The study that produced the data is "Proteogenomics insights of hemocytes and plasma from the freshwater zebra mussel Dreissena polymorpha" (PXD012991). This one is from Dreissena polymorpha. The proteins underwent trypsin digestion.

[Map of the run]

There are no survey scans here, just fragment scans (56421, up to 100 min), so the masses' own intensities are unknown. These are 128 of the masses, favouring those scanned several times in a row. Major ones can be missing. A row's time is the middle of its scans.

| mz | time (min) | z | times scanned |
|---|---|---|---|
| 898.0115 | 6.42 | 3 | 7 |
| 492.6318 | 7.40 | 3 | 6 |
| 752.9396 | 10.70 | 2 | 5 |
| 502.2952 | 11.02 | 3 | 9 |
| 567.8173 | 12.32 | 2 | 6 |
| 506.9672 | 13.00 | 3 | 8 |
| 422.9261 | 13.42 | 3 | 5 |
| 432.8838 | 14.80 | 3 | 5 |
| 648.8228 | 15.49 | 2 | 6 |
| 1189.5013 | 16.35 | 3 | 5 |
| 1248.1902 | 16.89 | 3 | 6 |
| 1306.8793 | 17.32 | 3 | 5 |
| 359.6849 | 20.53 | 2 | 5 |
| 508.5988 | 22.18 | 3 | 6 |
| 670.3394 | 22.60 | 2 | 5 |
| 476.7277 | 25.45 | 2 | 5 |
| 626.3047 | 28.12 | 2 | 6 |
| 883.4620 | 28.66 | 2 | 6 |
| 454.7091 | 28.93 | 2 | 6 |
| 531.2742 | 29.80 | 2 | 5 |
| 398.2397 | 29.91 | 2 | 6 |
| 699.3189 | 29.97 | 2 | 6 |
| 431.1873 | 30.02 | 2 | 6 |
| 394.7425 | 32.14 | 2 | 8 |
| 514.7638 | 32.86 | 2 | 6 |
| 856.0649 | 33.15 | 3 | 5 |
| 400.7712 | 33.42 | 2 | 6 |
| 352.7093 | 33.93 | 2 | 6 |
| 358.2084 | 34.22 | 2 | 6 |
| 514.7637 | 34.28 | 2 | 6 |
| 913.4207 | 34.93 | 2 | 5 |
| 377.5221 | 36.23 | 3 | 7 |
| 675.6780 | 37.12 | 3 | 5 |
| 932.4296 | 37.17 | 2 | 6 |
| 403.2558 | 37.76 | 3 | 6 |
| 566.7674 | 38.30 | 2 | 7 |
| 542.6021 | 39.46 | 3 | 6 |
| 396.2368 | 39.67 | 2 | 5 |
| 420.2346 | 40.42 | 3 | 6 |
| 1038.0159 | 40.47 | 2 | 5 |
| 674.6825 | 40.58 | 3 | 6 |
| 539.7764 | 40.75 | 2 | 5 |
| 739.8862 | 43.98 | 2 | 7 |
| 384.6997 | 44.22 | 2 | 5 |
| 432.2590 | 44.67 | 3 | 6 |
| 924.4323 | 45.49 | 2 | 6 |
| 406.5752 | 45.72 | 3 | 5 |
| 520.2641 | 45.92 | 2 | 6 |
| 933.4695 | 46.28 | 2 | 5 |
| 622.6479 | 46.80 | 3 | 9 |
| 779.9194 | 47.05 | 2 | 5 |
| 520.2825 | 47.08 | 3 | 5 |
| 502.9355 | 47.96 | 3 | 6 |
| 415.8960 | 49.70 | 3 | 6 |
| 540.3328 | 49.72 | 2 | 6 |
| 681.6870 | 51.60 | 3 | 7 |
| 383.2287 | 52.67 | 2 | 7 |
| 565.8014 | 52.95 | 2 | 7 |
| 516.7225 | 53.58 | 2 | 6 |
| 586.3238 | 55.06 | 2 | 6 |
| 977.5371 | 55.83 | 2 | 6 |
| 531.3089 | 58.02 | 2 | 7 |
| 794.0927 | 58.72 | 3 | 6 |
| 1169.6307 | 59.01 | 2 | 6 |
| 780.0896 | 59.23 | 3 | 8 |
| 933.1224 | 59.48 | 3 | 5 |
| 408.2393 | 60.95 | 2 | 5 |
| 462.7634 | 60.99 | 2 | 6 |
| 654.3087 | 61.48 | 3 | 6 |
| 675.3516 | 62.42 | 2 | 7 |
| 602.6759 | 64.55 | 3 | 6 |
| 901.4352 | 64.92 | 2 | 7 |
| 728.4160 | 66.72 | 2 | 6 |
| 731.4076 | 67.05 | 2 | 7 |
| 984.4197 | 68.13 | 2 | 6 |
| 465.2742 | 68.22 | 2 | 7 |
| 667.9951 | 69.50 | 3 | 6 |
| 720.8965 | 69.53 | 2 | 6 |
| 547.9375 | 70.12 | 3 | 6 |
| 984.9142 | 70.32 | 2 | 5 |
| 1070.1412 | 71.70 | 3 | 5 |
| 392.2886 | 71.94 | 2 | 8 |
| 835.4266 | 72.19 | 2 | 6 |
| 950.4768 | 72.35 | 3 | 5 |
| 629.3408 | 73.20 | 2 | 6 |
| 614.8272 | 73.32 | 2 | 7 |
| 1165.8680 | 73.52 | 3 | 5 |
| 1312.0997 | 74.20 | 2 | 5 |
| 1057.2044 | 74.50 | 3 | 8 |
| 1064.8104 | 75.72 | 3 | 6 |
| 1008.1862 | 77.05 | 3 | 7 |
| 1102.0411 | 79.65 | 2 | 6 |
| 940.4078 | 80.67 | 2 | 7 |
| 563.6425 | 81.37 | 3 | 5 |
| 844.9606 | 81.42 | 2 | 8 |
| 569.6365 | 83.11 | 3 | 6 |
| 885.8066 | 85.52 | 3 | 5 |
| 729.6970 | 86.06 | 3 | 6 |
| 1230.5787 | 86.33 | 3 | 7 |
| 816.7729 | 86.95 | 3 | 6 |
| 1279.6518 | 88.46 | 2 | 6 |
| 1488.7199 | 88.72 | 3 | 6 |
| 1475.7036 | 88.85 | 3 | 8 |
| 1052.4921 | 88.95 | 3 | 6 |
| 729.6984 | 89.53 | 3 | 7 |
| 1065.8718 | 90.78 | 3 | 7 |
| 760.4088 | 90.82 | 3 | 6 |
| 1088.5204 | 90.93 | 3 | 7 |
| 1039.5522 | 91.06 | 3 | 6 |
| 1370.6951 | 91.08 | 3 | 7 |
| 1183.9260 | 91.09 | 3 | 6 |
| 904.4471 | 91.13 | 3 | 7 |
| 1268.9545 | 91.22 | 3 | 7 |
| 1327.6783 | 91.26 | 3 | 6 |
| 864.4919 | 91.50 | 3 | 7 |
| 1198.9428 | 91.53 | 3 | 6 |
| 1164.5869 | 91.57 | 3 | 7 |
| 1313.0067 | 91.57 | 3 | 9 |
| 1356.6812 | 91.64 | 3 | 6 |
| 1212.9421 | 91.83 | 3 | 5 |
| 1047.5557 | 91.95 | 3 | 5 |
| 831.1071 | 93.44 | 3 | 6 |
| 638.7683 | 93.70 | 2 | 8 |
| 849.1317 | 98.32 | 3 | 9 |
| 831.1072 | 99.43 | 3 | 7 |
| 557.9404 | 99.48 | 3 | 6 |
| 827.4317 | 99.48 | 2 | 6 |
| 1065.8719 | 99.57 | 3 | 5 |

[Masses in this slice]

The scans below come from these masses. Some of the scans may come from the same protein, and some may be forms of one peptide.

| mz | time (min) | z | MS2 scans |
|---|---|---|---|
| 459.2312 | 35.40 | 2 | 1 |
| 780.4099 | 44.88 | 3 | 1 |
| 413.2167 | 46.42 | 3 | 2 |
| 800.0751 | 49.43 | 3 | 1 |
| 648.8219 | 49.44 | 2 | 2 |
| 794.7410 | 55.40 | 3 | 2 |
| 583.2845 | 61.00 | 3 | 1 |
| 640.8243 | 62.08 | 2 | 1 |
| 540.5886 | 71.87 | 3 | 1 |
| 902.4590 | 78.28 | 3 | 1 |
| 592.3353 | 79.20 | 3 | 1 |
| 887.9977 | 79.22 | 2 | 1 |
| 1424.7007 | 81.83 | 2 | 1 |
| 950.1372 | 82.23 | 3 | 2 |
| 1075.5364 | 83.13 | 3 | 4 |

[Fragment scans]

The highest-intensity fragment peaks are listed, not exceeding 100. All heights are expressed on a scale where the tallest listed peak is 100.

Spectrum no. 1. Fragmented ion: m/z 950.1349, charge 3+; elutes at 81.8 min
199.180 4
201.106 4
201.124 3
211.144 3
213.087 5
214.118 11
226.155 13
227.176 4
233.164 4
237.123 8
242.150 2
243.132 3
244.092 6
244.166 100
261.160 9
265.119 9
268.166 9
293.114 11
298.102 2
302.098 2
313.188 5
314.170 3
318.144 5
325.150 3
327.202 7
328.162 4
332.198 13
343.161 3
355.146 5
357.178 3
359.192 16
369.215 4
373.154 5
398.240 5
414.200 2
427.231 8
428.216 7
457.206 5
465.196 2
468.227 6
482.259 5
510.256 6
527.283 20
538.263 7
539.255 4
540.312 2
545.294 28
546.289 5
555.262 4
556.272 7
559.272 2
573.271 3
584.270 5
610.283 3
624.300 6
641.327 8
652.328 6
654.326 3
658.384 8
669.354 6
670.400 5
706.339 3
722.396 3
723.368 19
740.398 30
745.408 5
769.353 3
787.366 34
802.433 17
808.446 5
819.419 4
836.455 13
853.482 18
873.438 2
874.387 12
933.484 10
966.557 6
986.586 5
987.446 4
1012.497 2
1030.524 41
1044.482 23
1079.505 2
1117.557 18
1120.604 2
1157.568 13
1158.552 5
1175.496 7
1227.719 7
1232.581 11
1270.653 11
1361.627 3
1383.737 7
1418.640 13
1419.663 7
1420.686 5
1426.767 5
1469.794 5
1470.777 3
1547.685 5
Interpretation: AIENVNVIIATYEGEDSPMGSISVDPK - secure
Protein: Tr-type G domain-containing protein (DPMN_107685, A0A9D4K7C8)
Explained peaks: y2 (244.17); y10 (1030.52); b7 (740.40); y5 (545.29); b5 (527.28); b7-NH3 (723.37); b8 (853.48); y11 (1117.56); y8 (802.43); y3 (359.19); b8-NH3 (836.46); y2-H2O (226.16); y14 (1418.64); y12 (1232.58); internal NV (214.12); internal YE (293.11); y9 (933.48); internal TY (265.12); internal TY-CO (237.12); y6 (658.38); internal NVNV (427.23); b6 (641.33); b4 (428.22); internal NVI (327.20); b5-NH3 (510.26); b6-NH3 (624.30); internal EN (244.09); b9 (966.56); internal SPMG (373.15); y15 (1547.69); internal VNV (313.19); y7 (745.41); internal ENVN (457.21); internal DP (213.09); internal NVN (328.16); internal II-CO (199.18); internal II (227.18); internal SI (201.12); internal PMGSIS (573.27); internal IEN (357.18); b7-H2O (722.40); internal ENV (343.16); b14-NH3 (1470.78); internal ENV-H2O (325.15); y13 (1361.63); b3 (314.17); y10-H2O (1012.50); internal ATYE (465.20); internal GED (302.10); y11(2+) (559.27)

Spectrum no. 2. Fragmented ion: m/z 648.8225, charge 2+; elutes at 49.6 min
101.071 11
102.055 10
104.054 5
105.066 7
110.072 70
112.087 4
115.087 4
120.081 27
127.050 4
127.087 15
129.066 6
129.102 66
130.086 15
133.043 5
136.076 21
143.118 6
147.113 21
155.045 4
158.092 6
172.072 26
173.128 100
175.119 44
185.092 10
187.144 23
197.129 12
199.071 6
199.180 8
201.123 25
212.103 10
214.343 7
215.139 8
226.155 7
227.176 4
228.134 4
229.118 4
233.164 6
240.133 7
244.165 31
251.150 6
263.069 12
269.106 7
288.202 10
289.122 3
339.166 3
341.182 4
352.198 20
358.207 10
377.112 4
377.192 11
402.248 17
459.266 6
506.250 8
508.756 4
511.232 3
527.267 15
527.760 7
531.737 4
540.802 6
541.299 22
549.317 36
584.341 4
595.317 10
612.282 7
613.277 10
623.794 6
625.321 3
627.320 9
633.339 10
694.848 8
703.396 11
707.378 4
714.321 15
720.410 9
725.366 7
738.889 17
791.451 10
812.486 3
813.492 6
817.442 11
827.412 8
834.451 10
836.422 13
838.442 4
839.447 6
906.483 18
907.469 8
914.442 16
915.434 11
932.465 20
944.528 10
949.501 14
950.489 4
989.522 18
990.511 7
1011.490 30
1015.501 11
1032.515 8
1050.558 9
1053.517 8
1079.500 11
Interpretation: SIM[Oxidation]DNK[Carbamyl]FNIR - probable
Protein: Tr-type G domain-containing protein (DPMN_107685, A0A9D4K7C8)
Explained peaks: a2 (173.13); y1 (175.12); y4 (549.32); immonium F (120.08); b2 (201.12); y7-NH3 (932.47); y5-NH3(2+) (352.20); y3 (402.25); y7 (949.50); y8-NH3 (1079.50); y5-NH3 (703.40); y6-NH3 (817.44); y2 (288.20); y6 (834.45); y5 (720.41); y8-CH4SO (1032.52); y1-NH3 (158.09); immonium M (104.05); immonium R-NH3 (112.09); internal M[Oxidation]DN (377.11)

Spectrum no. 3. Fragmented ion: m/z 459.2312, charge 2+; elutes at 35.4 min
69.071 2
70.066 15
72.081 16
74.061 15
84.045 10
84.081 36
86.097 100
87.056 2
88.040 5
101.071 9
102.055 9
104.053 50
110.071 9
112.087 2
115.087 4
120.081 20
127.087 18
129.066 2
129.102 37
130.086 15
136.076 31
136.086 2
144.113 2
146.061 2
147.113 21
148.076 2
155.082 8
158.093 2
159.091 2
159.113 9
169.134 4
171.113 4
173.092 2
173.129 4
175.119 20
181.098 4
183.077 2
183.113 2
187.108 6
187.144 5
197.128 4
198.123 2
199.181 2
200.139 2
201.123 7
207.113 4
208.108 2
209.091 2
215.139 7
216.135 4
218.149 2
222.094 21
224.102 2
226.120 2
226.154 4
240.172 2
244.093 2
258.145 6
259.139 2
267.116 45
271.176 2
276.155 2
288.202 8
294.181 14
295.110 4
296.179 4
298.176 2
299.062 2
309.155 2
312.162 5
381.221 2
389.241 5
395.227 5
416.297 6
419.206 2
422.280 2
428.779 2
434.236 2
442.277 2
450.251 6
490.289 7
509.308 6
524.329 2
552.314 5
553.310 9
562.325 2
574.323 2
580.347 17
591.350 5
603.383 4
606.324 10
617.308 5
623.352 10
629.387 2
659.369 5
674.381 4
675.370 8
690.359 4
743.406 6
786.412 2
Interpretation: MYASK[Carbamyl]FK - uncertain; [Carbamyl]-MYASKFK - outside chance
These differ only in where the modification sits.
Protein: Tr-type G domain-containing protein (DPMN_107685, A0A9D4K7C8), if the peptide is right
Explained peaks under the best match: immonium M (104.05); a2 (267.12); y1-H2O (129.10); immonium K-NH3 (84.08); immonium Y (136.08); y1 (147.11); immonium F (120.08); y1-NH3 (130.09); y2 (294.18); y5 (623.35); y5-NH3 (606.32); y4 (552.31); b2 (295.11); y6 (786.41)

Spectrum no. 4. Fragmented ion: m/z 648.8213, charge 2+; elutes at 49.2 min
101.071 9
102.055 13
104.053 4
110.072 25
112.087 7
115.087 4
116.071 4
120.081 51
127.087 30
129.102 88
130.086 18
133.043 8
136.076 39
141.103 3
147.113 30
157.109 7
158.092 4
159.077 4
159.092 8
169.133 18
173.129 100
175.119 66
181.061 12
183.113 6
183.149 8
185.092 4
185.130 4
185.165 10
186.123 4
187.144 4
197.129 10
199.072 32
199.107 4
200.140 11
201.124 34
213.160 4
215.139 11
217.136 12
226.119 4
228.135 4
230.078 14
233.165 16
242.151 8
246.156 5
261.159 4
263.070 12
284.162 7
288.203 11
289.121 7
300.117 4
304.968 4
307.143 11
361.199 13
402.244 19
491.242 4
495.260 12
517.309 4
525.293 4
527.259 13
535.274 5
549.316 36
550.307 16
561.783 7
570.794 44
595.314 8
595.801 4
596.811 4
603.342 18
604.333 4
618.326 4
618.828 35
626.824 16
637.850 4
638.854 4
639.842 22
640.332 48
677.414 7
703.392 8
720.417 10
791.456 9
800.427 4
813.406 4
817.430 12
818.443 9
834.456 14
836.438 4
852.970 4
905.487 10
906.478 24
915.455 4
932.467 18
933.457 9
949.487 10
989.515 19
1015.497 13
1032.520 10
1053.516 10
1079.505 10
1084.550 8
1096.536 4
Same precursor as scan 2 and at about the same time. Recurring here: that scan's b2, y1, y2, y3, y4, y5, y6 and y7.
Interpretation: SIM[Oxidation]DNK[Carbamyl]FNIR - probable
Protein: Tr-type G domain-containing protein (DPMN_107685, A0A9D4K7C8)
Explained peaks: a2 (173.13); y1 (175.12); immonium F (120.08); y4 (549.32); b2 (201.12); y3 (402.24); y7-NH3 (932.47); y6 (834.46); y6-NH3 (817.43); y2 (288.20); y7 (949.49); y8-CH4SO (1032.52); y5 (720.42); y8-NH3 (1079.51); y5-NH3 (703.39); immonium R-NH3 (112.09); b3-CH4SO (284.16); y1-H2O (157.11); b2-H2O (183.11); immonium M (104.05); y1-NH3 (158.09)

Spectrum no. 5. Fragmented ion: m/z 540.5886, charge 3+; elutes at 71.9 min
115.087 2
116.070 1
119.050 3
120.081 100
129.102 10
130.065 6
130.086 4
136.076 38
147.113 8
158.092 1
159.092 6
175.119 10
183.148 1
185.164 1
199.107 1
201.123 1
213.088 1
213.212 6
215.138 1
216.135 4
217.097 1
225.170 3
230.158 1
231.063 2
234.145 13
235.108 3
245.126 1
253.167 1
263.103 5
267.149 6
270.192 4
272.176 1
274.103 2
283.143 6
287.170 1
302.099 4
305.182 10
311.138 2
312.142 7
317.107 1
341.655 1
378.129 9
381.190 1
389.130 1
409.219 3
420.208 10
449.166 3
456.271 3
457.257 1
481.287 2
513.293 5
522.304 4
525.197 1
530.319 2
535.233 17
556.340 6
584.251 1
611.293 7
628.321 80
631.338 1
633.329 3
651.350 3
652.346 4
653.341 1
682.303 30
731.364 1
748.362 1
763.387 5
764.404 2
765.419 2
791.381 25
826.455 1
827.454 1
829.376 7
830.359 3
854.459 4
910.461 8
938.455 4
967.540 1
Interpretation: RLWGDYFFDDASK - secure
Protein: Tr-type G domain-containing protein (DPMN_107685, A0A9D4K7C8)
Explained peaks: immonium F (120.08); b5 (628.32); immonium Y (136.08); y6 (682.30); b6 (791.38); y5 (535.23); y2 (234.15); y4 (420.21); y3 (305.18); y1-H2O (129.10); internal FDD (378.13); a7 (910.46); y1 (147.11); y7 (829.38); b5-NH3 (611.29); immonium W (159.09); internal YF-CO (283.14); internal FD (263.10); a6 (763.39); b4 (513.29); internal DDA (302.10); y2-H2O (216.14); y1-NH3 (130.09); b7 (938.46); b2 (270.19); internal FD-CO (235.11); b3 (456.27); internal FDDA (449.17); internal YF (311.14); internal DD (231.06); internal DAS (274.10); internal FFDD (525.20); y3-H2O (287.17); y6(2+) (341.66); internal DDAS (389.13); b2-NH3 (253.17)

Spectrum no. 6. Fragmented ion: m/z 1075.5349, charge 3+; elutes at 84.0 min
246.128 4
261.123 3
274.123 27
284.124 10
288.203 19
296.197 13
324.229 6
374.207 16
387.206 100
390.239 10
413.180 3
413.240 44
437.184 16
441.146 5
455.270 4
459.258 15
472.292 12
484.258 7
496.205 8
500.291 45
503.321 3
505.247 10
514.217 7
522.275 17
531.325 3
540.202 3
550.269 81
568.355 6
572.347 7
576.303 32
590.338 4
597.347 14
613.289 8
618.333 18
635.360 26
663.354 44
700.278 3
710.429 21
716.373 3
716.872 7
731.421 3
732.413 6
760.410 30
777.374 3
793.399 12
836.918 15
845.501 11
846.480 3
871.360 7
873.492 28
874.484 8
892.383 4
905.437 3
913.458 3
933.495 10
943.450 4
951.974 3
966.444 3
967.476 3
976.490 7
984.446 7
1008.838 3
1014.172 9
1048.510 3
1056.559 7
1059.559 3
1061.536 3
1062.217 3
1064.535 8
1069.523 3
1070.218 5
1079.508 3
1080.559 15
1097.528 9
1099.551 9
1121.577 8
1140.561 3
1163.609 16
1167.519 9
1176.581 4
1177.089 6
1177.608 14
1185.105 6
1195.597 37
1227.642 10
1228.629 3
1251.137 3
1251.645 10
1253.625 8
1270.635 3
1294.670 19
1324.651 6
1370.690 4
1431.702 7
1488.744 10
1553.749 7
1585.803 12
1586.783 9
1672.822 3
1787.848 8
Interpretation: SPDGETHFLINLIDSPGHVDFSSEVTAALR - secure
Protein: Tr-type G domain-containing protein (DPMN_107685, A0A9D4K7C8)
Explained peaks: y11 (1195.60); y2 (288.20); y12 (1294.67); y16(2+) (836.92); y10 (1080.56); y22(2+) (1177.61); y15 (1585.80); y15(2+) (793.40); y9 (933.50); y14 (1488.74); y28(3+) (1014.17); b10 (1097.53); y17 (1787.85); y20(2+) (1064.54); y13 (1431.70); b9 (984.45); b8 (871.36); b12 (1324.65); y13(2+) (716.37); y16 (1672.82); y5 (531.33); y23(2+) (1251.14); y8 (846.48); precursor-H2O(3+) (1069.52); b10-H2O (1079.51); b9-H2O (966.44)

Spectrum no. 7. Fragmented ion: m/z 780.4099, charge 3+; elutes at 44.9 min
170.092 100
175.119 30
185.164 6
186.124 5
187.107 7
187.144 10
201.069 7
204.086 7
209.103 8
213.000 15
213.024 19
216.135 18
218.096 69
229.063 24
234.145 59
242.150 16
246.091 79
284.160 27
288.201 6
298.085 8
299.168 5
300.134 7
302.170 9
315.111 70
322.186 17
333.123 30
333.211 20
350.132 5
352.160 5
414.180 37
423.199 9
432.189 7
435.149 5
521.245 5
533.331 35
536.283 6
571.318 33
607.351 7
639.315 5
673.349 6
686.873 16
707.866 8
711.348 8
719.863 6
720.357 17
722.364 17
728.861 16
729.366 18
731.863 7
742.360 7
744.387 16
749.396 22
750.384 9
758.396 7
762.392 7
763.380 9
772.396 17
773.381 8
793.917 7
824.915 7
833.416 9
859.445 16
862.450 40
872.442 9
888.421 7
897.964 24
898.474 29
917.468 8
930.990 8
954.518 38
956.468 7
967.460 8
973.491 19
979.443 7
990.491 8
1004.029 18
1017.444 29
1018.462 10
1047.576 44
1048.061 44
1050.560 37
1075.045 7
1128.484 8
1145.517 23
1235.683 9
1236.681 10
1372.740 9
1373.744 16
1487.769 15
Interpretation: NMSVIAHVDHGKSTLTDSLVSK - probable
Protein: Tr-type G domain-containing protein (DPMN_107685, A0A9D4K7C8)
Explained peaks: b2 (246.09); b3-H2O (315.11); a2 (218.10); y2 (234.15); y20(2+) (1047.58); y16(2+) (862.45); y18(2+) (954.52); y10 (1050.56); b4-H2O (414.18); y5 (533.33); b3 (333.12); internal STL-H2O (284.16); b2-NH3 (229.06); y17(2+) (897.96); y7 (749.40); y3 (333.21); y19(2+) (1004.03); y2-H2O (216.14); internal IAH (322.19); y13(2+) (686.87); y14(2+) (744.39); y14 (1487.77); y12+i (1236.68); internal STL (302.17); y12 (1235.68); y13 (1372.74); internal AHVD (423.20); b9 (967.46); internal AH (209.10); y15(2+) (793.92); internal SV (187.11); b4 (432.19); internal GK (186.12); internal HVD (352.16)

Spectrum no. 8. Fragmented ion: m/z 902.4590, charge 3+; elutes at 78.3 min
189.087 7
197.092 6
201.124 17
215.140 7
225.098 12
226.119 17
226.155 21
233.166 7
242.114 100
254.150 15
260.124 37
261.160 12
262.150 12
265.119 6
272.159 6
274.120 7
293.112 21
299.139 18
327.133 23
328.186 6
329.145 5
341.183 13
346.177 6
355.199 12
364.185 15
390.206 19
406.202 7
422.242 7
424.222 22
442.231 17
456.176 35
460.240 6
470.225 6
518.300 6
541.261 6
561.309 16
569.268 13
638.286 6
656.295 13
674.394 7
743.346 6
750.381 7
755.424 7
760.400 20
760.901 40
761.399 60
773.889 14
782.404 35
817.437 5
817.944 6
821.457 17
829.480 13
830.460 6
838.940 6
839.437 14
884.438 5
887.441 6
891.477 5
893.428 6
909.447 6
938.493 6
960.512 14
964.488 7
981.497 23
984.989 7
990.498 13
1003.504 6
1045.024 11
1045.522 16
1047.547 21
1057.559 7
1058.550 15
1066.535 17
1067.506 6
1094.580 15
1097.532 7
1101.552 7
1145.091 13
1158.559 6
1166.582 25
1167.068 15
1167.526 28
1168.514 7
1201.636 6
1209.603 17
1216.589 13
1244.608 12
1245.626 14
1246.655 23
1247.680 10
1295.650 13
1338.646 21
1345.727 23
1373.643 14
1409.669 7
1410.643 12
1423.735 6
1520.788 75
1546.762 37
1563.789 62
Interpretation: STAISLYYE[Carboxy]IPKEDLC[Carbamidomethyl]FIKQSR - uncertain
Protein: Tr-type G domain-containing protein (DPMN_107685, A0A9D4K7C8), if the peptide is right
Explained peaks: b3-H2O (242.11); y12 (1520.79); y12(2+)+i (761.40); y12(2+) (760.90); b3 (260.12); y9 (1166.58); y3 (390.21); b5-H2O (442.23); internal AIS-H2O (254.15); internal SLY (364.19); y18(2+) (1167.07); y10 (1295.65); b4-H2O (355.20); y2 (262.15); b2 (189.09); y7 (938.49); b5 (460.24); internal AIS (272.16); internal PKED (470.23); y13(2+)+i (817.94); y11 (1423.74); y4 (518.30); b19(2+) (1158.56); internal SLY-H2O (346.18); b15(2+) (884.44); y13(2+) (817.44)

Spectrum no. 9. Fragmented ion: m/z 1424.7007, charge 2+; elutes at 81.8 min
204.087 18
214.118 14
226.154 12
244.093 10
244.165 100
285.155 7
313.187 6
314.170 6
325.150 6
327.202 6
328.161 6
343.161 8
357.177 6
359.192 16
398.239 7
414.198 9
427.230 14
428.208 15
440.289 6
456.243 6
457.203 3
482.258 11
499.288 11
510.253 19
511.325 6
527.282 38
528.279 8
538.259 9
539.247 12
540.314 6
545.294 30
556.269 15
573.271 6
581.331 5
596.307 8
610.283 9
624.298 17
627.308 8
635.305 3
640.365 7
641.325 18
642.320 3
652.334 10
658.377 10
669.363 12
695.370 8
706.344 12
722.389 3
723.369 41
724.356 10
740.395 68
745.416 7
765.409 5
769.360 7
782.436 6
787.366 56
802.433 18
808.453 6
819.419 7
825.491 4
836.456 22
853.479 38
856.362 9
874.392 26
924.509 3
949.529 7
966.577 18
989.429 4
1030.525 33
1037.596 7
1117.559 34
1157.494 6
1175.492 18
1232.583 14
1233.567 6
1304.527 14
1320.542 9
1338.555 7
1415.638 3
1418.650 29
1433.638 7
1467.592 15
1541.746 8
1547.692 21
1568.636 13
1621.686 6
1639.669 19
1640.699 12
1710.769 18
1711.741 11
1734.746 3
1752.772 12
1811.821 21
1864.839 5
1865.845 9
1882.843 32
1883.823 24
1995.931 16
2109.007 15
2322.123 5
Same neutral mass as scan 1, in a different charge state and at about the same time. Recurring here: scan 1's y6, y7, y8, y10, y11, y12, y14 and y15.
Interpretation: AIENVNVIIATYEGEDSPMGSISVDPK - secure
Protein: Tr-type G domain-containing protein (DPMN_107685, A0A9D4K7C8)
Explained peaks: y2 (244.17); b7 (740.40); b7-NH3 (723.37); b5 (527.28); b8 (853.48); y11 (1117.56); y10 (1030.53); y18 (1882.84); y5 (545.29); y14 (1418.65); b8-NH3 (836.46); y17 (1811.82); y15 (1547.69); b5-NH3 (510.25); y8 (802.43); b6 (641.33); y16 (1710.77); b6-NH3 (624.30); y19 (1995.93); y3 (359.19); y20 (2109.01); internal NV (214.12); internal NVNV (427.23); y12 (1232.58); y2-H2O (226.15); a5 (499.29); internal EN (244.09); y6 (658.38); y18-H2O+i (1865.85); internal ENV (343.16); b9-NH3 (949.53); b10 (1037.60); y6-H2O (640.37); y7 (745.42); internal PMGSIS (573.27); internal ENV-H2O (325.15); internal VNV (313.19); b3 (314.17); internal IEN (357.18); internal NVI (327.20); internal IENV (456.24); internal NVN (328.16); internal NVII (440.29); y22 (2322.12); y18-H2O (1864.84); b7-H2O (722.39); internal ENVN (457.20)

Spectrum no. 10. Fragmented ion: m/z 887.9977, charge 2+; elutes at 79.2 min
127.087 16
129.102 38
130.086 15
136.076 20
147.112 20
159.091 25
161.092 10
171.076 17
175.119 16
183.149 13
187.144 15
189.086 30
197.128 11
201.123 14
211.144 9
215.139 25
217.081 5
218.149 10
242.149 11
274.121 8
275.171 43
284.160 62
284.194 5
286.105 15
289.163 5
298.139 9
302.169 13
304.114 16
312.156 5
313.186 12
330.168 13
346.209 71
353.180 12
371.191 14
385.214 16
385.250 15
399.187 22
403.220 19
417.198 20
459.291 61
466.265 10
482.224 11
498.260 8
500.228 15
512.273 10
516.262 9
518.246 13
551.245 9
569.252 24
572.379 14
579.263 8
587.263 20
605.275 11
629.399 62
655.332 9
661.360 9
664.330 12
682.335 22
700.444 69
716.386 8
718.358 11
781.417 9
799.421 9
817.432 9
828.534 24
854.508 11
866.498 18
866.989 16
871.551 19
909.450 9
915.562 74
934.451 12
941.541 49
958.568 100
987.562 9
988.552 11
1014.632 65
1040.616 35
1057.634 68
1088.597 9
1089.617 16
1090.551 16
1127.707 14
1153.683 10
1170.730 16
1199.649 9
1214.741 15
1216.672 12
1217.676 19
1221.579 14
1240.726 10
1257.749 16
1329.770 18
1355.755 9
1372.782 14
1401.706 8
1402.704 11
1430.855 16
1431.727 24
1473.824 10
Interpretation: STLTDSLVSK[Carbamyl]AGIIAGAK - probable
Protein: Tr-type G domain-containing protein (DPMN_107685, A0A9D4K7C8)
Explained peaks: y10 (958.57); y4 (346.21); y8 (700.44); y11 (1057.63); b3-H2O (284.16); y7 (629.40); y5 (459.29); y10-NH3 (941.54); y3 (275.17); y1-H2O (129.10); y11-NH3 (1040.62); b2 (189.09); internal TL (215.14); internal LTDS (417.20); b6-H2O (587.26); y1 (147.11); b4 (403.22); b2-H2O (171.08); y13 (1257.75); y12 (1170.73); b4-H2O (385.21); internal TDS (304.11); b5-H2O (500.23); internal TL-CO (187.14); internal TDS-H2O (286.11); y1-NH3 (130.09); y14 (1372.78); y6 (572.38); y2-NH3 (201.12); b5 (518.25); internal LTD (330.17); b3 (302.17); internal IAGA (313.19); b7 (718.36); internal TL-H2O (197.13); b6 (605.28); internal AGI (242.15); y9-NH3 (854.51); y12-NH3 (1153.68); y15 (1473.82); a2 (161.09); y2 (218.15); y13-NH3 (1240.73); b8-H2O (799.42); y14-NH3 (1355.76); b8 (817.43); internal GII (284.19); internal LTD-H2O (312.16); internal TD (217.08)

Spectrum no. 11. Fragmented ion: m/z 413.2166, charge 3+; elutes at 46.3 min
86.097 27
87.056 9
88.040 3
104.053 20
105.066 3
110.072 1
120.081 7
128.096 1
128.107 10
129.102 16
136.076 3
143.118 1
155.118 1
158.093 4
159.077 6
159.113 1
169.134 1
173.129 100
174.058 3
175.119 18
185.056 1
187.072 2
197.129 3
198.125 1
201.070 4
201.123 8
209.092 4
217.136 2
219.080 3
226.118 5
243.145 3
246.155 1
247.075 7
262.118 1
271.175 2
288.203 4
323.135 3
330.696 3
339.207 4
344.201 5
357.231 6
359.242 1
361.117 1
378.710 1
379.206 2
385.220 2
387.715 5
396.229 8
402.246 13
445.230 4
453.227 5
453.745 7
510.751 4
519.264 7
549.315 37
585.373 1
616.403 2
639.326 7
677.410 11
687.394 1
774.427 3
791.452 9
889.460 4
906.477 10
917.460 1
Compared with scan 4, the neutral mass is about 59.00 Da lighter. Shared peaks include that scan's b2, y1, y2, y3 and y4.
Interpretation: SIMDNKFNIR - secure
Protein: Tr-type G domain-containing protein (DPMN_107685, A0A9D4K7C8)
Explained peaks: a2 (173.13); y4 (549.32); immonium L/I (86.10); immonium M (104.05); y1 (175.12); y3 (402.25); y5 (677.41); y7 (906.48); y6 (791.45); immonium N (87.06); b2 (201.12); y6(2+) (396.23); y8(2+) (519.26); immonium F (120.08); internal MD (247.08); y7(2+) (453.75); y6-NH3(2+) (387.72); y5(2+) (339.21); y7-NH3(2+) (445.23); y2 (288.20); y7-NH3 (889.46); y8-NH3(2+) (510.75); y1-NH3 (158.09); internal MD-CO (219.08); y6-NH3 (774.43); internal NK (243.15); immonium D (88.04); y5-NH3(2+) (330.70); y2-NH3 (271.18); y3-NH3 (385.22); internal MDN (361.12); internal FN (262.12)

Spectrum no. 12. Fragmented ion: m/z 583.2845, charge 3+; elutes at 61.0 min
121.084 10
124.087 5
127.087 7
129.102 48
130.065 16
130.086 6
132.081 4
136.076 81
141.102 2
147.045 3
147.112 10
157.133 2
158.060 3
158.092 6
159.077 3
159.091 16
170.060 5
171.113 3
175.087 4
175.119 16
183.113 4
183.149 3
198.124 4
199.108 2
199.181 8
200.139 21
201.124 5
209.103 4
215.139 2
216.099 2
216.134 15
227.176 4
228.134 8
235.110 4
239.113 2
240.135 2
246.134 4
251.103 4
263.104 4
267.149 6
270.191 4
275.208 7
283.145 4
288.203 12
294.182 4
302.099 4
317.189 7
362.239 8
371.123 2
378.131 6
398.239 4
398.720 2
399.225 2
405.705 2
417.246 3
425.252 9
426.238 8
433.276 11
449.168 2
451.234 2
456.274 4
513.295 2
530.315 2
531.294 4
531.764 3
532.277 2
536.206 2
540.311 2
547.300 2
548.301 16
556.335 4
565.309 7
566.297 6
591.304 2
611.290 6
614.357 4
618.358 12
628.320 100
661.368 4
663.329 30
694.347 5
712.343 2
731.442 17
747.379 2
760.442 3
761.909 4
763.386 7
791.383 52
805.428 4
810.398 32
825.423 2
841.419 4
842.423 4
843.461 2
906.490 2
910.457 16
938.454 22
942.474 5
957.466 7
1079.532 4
Against scan 5, the neutral mass is about 128.09 Da heavier. Recurring here: scan 5's b2, b3, b4, b5, b6, b7 and y1. Moved by the same mass: scan 5's y2 to 362.24 (y3 here), y3 to 433.28 (y4 here), y4 to 548.30 (y5 here), y5 to 663.33 (y6 here), y6 to 810.40 (y7 here).
Interpretation: RLWGDYFFDDASKK - secure
Protein: Tr-type G domain-containing protein (DPMN_107685, A0A9D4K7C8)
Explained peaks: b5 (628.32); immonium Y (136.08); b6 (791.38); y1-H2O (129.10); y7 (810.40); y6 (663.33); b7 (938.45); a7 (910.46); immonium W (159.09); y5 (548.30); internal SK (216.13); y4 (433.28); y1 (147.11); y3 (362.24); a6 (763.39); b2-NH3(2+) (127.09); y2 (275.21); y8 (957.47); b5-NH3 (611.29); internal FDD (378.13); y1-NH3 (130.09); internal DDA (302.10); b2 (270.19); internal FD (263.10); internal SK-H2O (198.12); b3 (456.27); internal AS (159.08); y7(2+) (405.71); b4 (513.30); internal FDDA (449.17)

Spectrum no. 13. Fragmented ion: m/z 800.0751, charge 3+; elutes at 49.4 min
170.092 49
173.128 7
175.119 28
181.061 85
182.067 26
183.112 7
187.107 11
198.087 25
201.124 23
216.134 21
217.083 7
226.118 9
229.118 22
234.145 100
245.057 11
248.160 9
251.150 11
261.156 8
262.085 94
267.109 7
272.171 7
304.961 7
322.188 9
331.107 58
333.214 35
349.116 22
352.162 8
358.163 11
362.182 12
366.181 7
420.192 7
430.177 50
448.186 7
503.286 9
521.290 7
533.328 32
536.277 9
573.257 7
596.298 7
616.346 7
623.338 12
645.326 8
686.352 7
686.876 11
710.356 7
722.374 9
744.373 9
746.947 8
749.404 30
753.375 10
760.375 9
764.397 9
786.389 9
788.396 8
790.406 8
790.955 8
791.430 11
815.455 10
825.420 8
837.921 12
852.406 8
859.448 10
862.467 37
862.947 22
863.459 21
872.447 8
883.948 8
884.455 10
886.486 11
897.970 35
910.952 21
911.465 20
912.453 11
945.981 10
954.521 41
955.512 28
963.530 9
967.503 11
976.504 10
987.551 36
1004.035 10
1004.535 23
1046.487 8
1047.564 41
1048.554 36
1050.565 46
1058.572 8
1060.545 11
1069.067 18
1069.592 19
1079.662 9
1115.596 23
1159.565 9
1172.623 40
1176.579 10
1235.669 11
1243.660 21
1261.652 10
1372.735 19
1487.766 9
Interpretation: unidentified

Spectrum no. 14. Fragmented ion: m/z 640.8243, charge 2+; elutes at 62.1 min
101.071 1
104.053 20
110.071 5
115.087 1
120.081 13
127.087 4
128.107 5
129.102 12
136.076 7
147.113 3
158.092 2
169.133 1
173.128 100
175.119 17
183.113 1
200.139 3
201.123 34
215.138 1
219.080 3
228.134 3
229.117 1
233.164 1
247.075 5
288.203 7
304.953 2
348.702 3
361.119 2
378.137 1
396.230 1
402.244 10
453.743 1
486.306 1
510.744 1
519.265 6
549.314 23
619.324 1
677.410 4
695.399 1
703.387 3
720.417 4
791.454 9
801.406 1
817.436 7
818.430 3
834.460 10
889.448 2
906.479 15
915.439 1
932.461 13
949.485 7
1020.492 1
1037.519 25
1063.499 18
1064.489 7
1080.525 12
Interpretation: no confident match

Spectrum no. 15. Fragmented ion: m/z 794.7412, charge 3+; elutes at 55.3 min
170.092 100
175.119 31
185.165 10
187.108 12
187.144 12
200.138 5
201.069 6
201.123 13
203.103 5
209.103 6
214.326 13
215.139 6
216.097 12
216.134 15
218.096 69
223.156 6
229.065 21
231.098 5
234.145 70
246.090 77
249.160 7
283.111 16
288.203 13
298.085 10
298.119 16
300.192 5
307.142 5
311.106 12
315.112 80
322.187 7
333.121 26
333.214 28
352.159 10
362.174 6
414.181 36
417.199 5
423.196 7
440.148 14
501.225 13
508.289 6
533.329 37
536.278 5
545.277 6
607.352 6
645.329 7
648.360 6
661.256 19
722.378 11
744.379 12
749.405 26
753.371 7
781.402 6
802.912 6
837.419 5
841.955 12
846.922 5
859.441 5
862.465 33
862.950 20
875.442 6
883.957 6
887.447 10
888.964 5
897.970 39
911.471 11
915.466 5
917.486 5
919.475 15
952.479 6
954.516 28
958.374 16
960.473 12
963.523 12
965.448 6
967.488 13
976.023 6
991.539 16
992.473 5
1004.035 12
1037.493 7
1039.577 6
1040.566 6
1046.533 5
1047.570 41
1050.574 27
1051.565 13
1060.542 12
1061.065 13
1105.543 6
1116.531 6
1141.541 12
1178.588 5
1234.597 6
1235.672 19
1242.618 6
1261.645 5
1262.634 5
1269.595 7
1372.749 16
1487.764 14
Interpretation: unknown

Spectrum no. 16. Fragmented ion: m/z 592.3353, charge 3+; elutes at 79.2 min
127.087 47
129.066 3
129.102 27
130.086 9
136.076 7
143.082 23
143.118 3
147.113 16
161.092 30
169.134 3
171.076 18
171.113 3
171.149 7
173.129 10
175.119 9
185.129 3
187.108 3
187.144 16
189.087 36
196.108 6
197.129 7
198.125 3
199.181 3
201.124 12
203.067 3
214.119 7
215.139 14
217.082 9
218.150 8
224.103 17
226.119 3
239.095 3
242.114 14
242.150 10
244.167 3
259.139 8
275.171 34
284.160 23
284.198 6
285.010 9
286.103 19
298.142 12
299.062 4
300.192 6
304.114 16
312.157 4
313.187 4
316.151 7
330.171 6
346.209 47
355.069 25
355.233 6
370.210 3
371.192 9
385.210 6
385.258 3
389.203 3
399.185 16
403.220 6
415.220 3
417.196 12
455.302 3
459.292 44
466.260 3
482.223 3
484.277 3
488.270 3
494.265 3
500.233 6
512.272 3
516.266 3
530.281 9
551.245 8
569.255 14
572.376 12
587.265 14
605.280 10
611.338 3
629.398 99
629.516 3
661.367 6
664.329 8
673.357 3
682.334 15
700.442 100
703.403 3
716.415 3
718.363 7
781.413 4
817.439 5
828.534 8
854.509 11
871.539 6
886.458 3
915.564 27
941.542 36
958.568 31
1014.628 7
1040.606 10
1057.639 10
The same neutral mass as scan 10, in a different charge state and at about the same time. Shared peaks include scan 10's y3, y4, y5, y6, y7, y8, y10 and y11.
Interpretation: STLTDSLVSK[Carbamyl]AGIIAGAK - probable
Protein: Tr-type G domain-containing protein (DPMN_107685, A0A9D4K7C8)
Explained peaks: y8 (700.44); y7 (629.40); y4 (346.21); y5 (459.29); y10-NH3 (941.54); b2 (189.09); y3 (275.17); y10 (958.57); a2 (161.09); y1-H2O (129.10); b3-H2O (284.16); internal TDS-H2O (286.10); b2-H2O (171.08); y1 (147.11); internal TDS (304.11); internal TL-CO (187.14); b6-H2O (587.27); internal TL (215.14); y6 (572.38); internal LTDS (417.20); y2-NH3 (201.12); internal DSL-H2O (298.14); y9-NH3 (854.51); internal AGI (242.15); y11-NH3 (1040.61); y11 (1057.64); b6 (605.28); y1-NH3 (130.09); internal TD (217.08); internal SK[Carbamyl] (259.14); y2 (218.15); internal TL-H2O (197.13); internal DSL (316.15); b7 (718.36); b4 (403.22); internal AGII (355.23); internal GII (284.20); b5-H2O (500.23); internal SLV (300.19); b4-H2O (385.21); y9 (871.54); internal IAGA (313.19); internal GI-CO (143.12); b9-H2O (886.46); internal GI (171.11); internal AG (129.07); internal DS (203.07); internal VS (187.11); internal DSLV (415.22); internal IA (185.13)

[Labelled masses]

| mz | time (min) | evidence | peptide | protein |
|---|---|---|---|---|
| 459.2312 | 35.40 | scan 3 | MYASK[Carbamyl]FK (only a guess) | Tr-type G domain-containing protein (A0A9D4K7C8), if the peptide is right |
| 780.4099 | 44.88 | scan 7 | NMSVIAHVDHGKSTLTDSLVSK | Tr-type G domain-containing protein (A0A9D4K7C8) |
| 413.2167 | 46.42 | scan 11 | SIMDNKFNIR | Tr-type G domain-containing protein (A0A9D4K7C8) |
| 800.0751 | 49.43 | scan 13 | not assigned | - |
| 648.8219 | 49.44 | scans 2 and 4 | SIM[Oxidation]DNK[Carbamyl]FNIR | Tr-type G domain-containing protein (A0A9D4K7C8) |
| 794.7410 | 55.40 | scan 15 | not assigned | - |
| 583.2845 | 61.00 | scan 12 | RLWGDYFFDDASKK | Tr-type G domain-containing protein (A0A9D4K7C8) |
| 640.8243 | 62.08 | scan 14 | not assigned | - |
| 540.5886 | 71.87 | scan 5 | RLWGDYFFDDASK | Tr-type G domain-containing protein (A0A9D4K7C8) |
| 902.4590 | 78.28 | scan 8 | STAISLYYE[Carboxy]IPKEDLC[Carbamidomethyl]FIKQSR (uncertain) | Tr-type G domain-containing protein (A0A9D4K7C8), if the peptide is right |
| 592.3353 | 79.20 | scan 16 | STLTDSLVSK[Carbamyl]AGIIAGAK | Tr-type G domain-containing protein (A0A9D4K7C8) |
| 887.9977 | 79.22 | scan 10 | STLTDSLVSK[Carbamyl]AGIIAGAK | Tr-type G domain-containing protein (A0A9D4K7C8) |
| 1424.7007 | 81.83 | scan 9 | AIENVNVIIATYEGEDSPMGSISVDPK | Tr-type G domain-containing protein (A0A9D4K7C8) |
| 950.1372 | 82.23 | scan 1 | AIENVNVIIATYEGEDSPMGSISVDPK | Tr-type G domain-containing protein (A0A9D4K7C8) |
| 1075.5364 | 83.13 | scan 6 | SPDGETHFLINLIDSPGHVDFSSEVTAALR | Tr-type G domain-containing protein (A0A9D4K7C8) |

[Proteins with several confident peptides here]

- Scans 1, 2, 4, 5, 6, 7, 9, 10, 11, 12 and 16: 7 peptides of Tr-type G domain-containing protein (DPMN_107685, A0A9D4K7C8). These scans cover residues 11-50, 94-123, 184-210 and 248-261 of its 689 residues. Scans 3 and 8 may belong here too.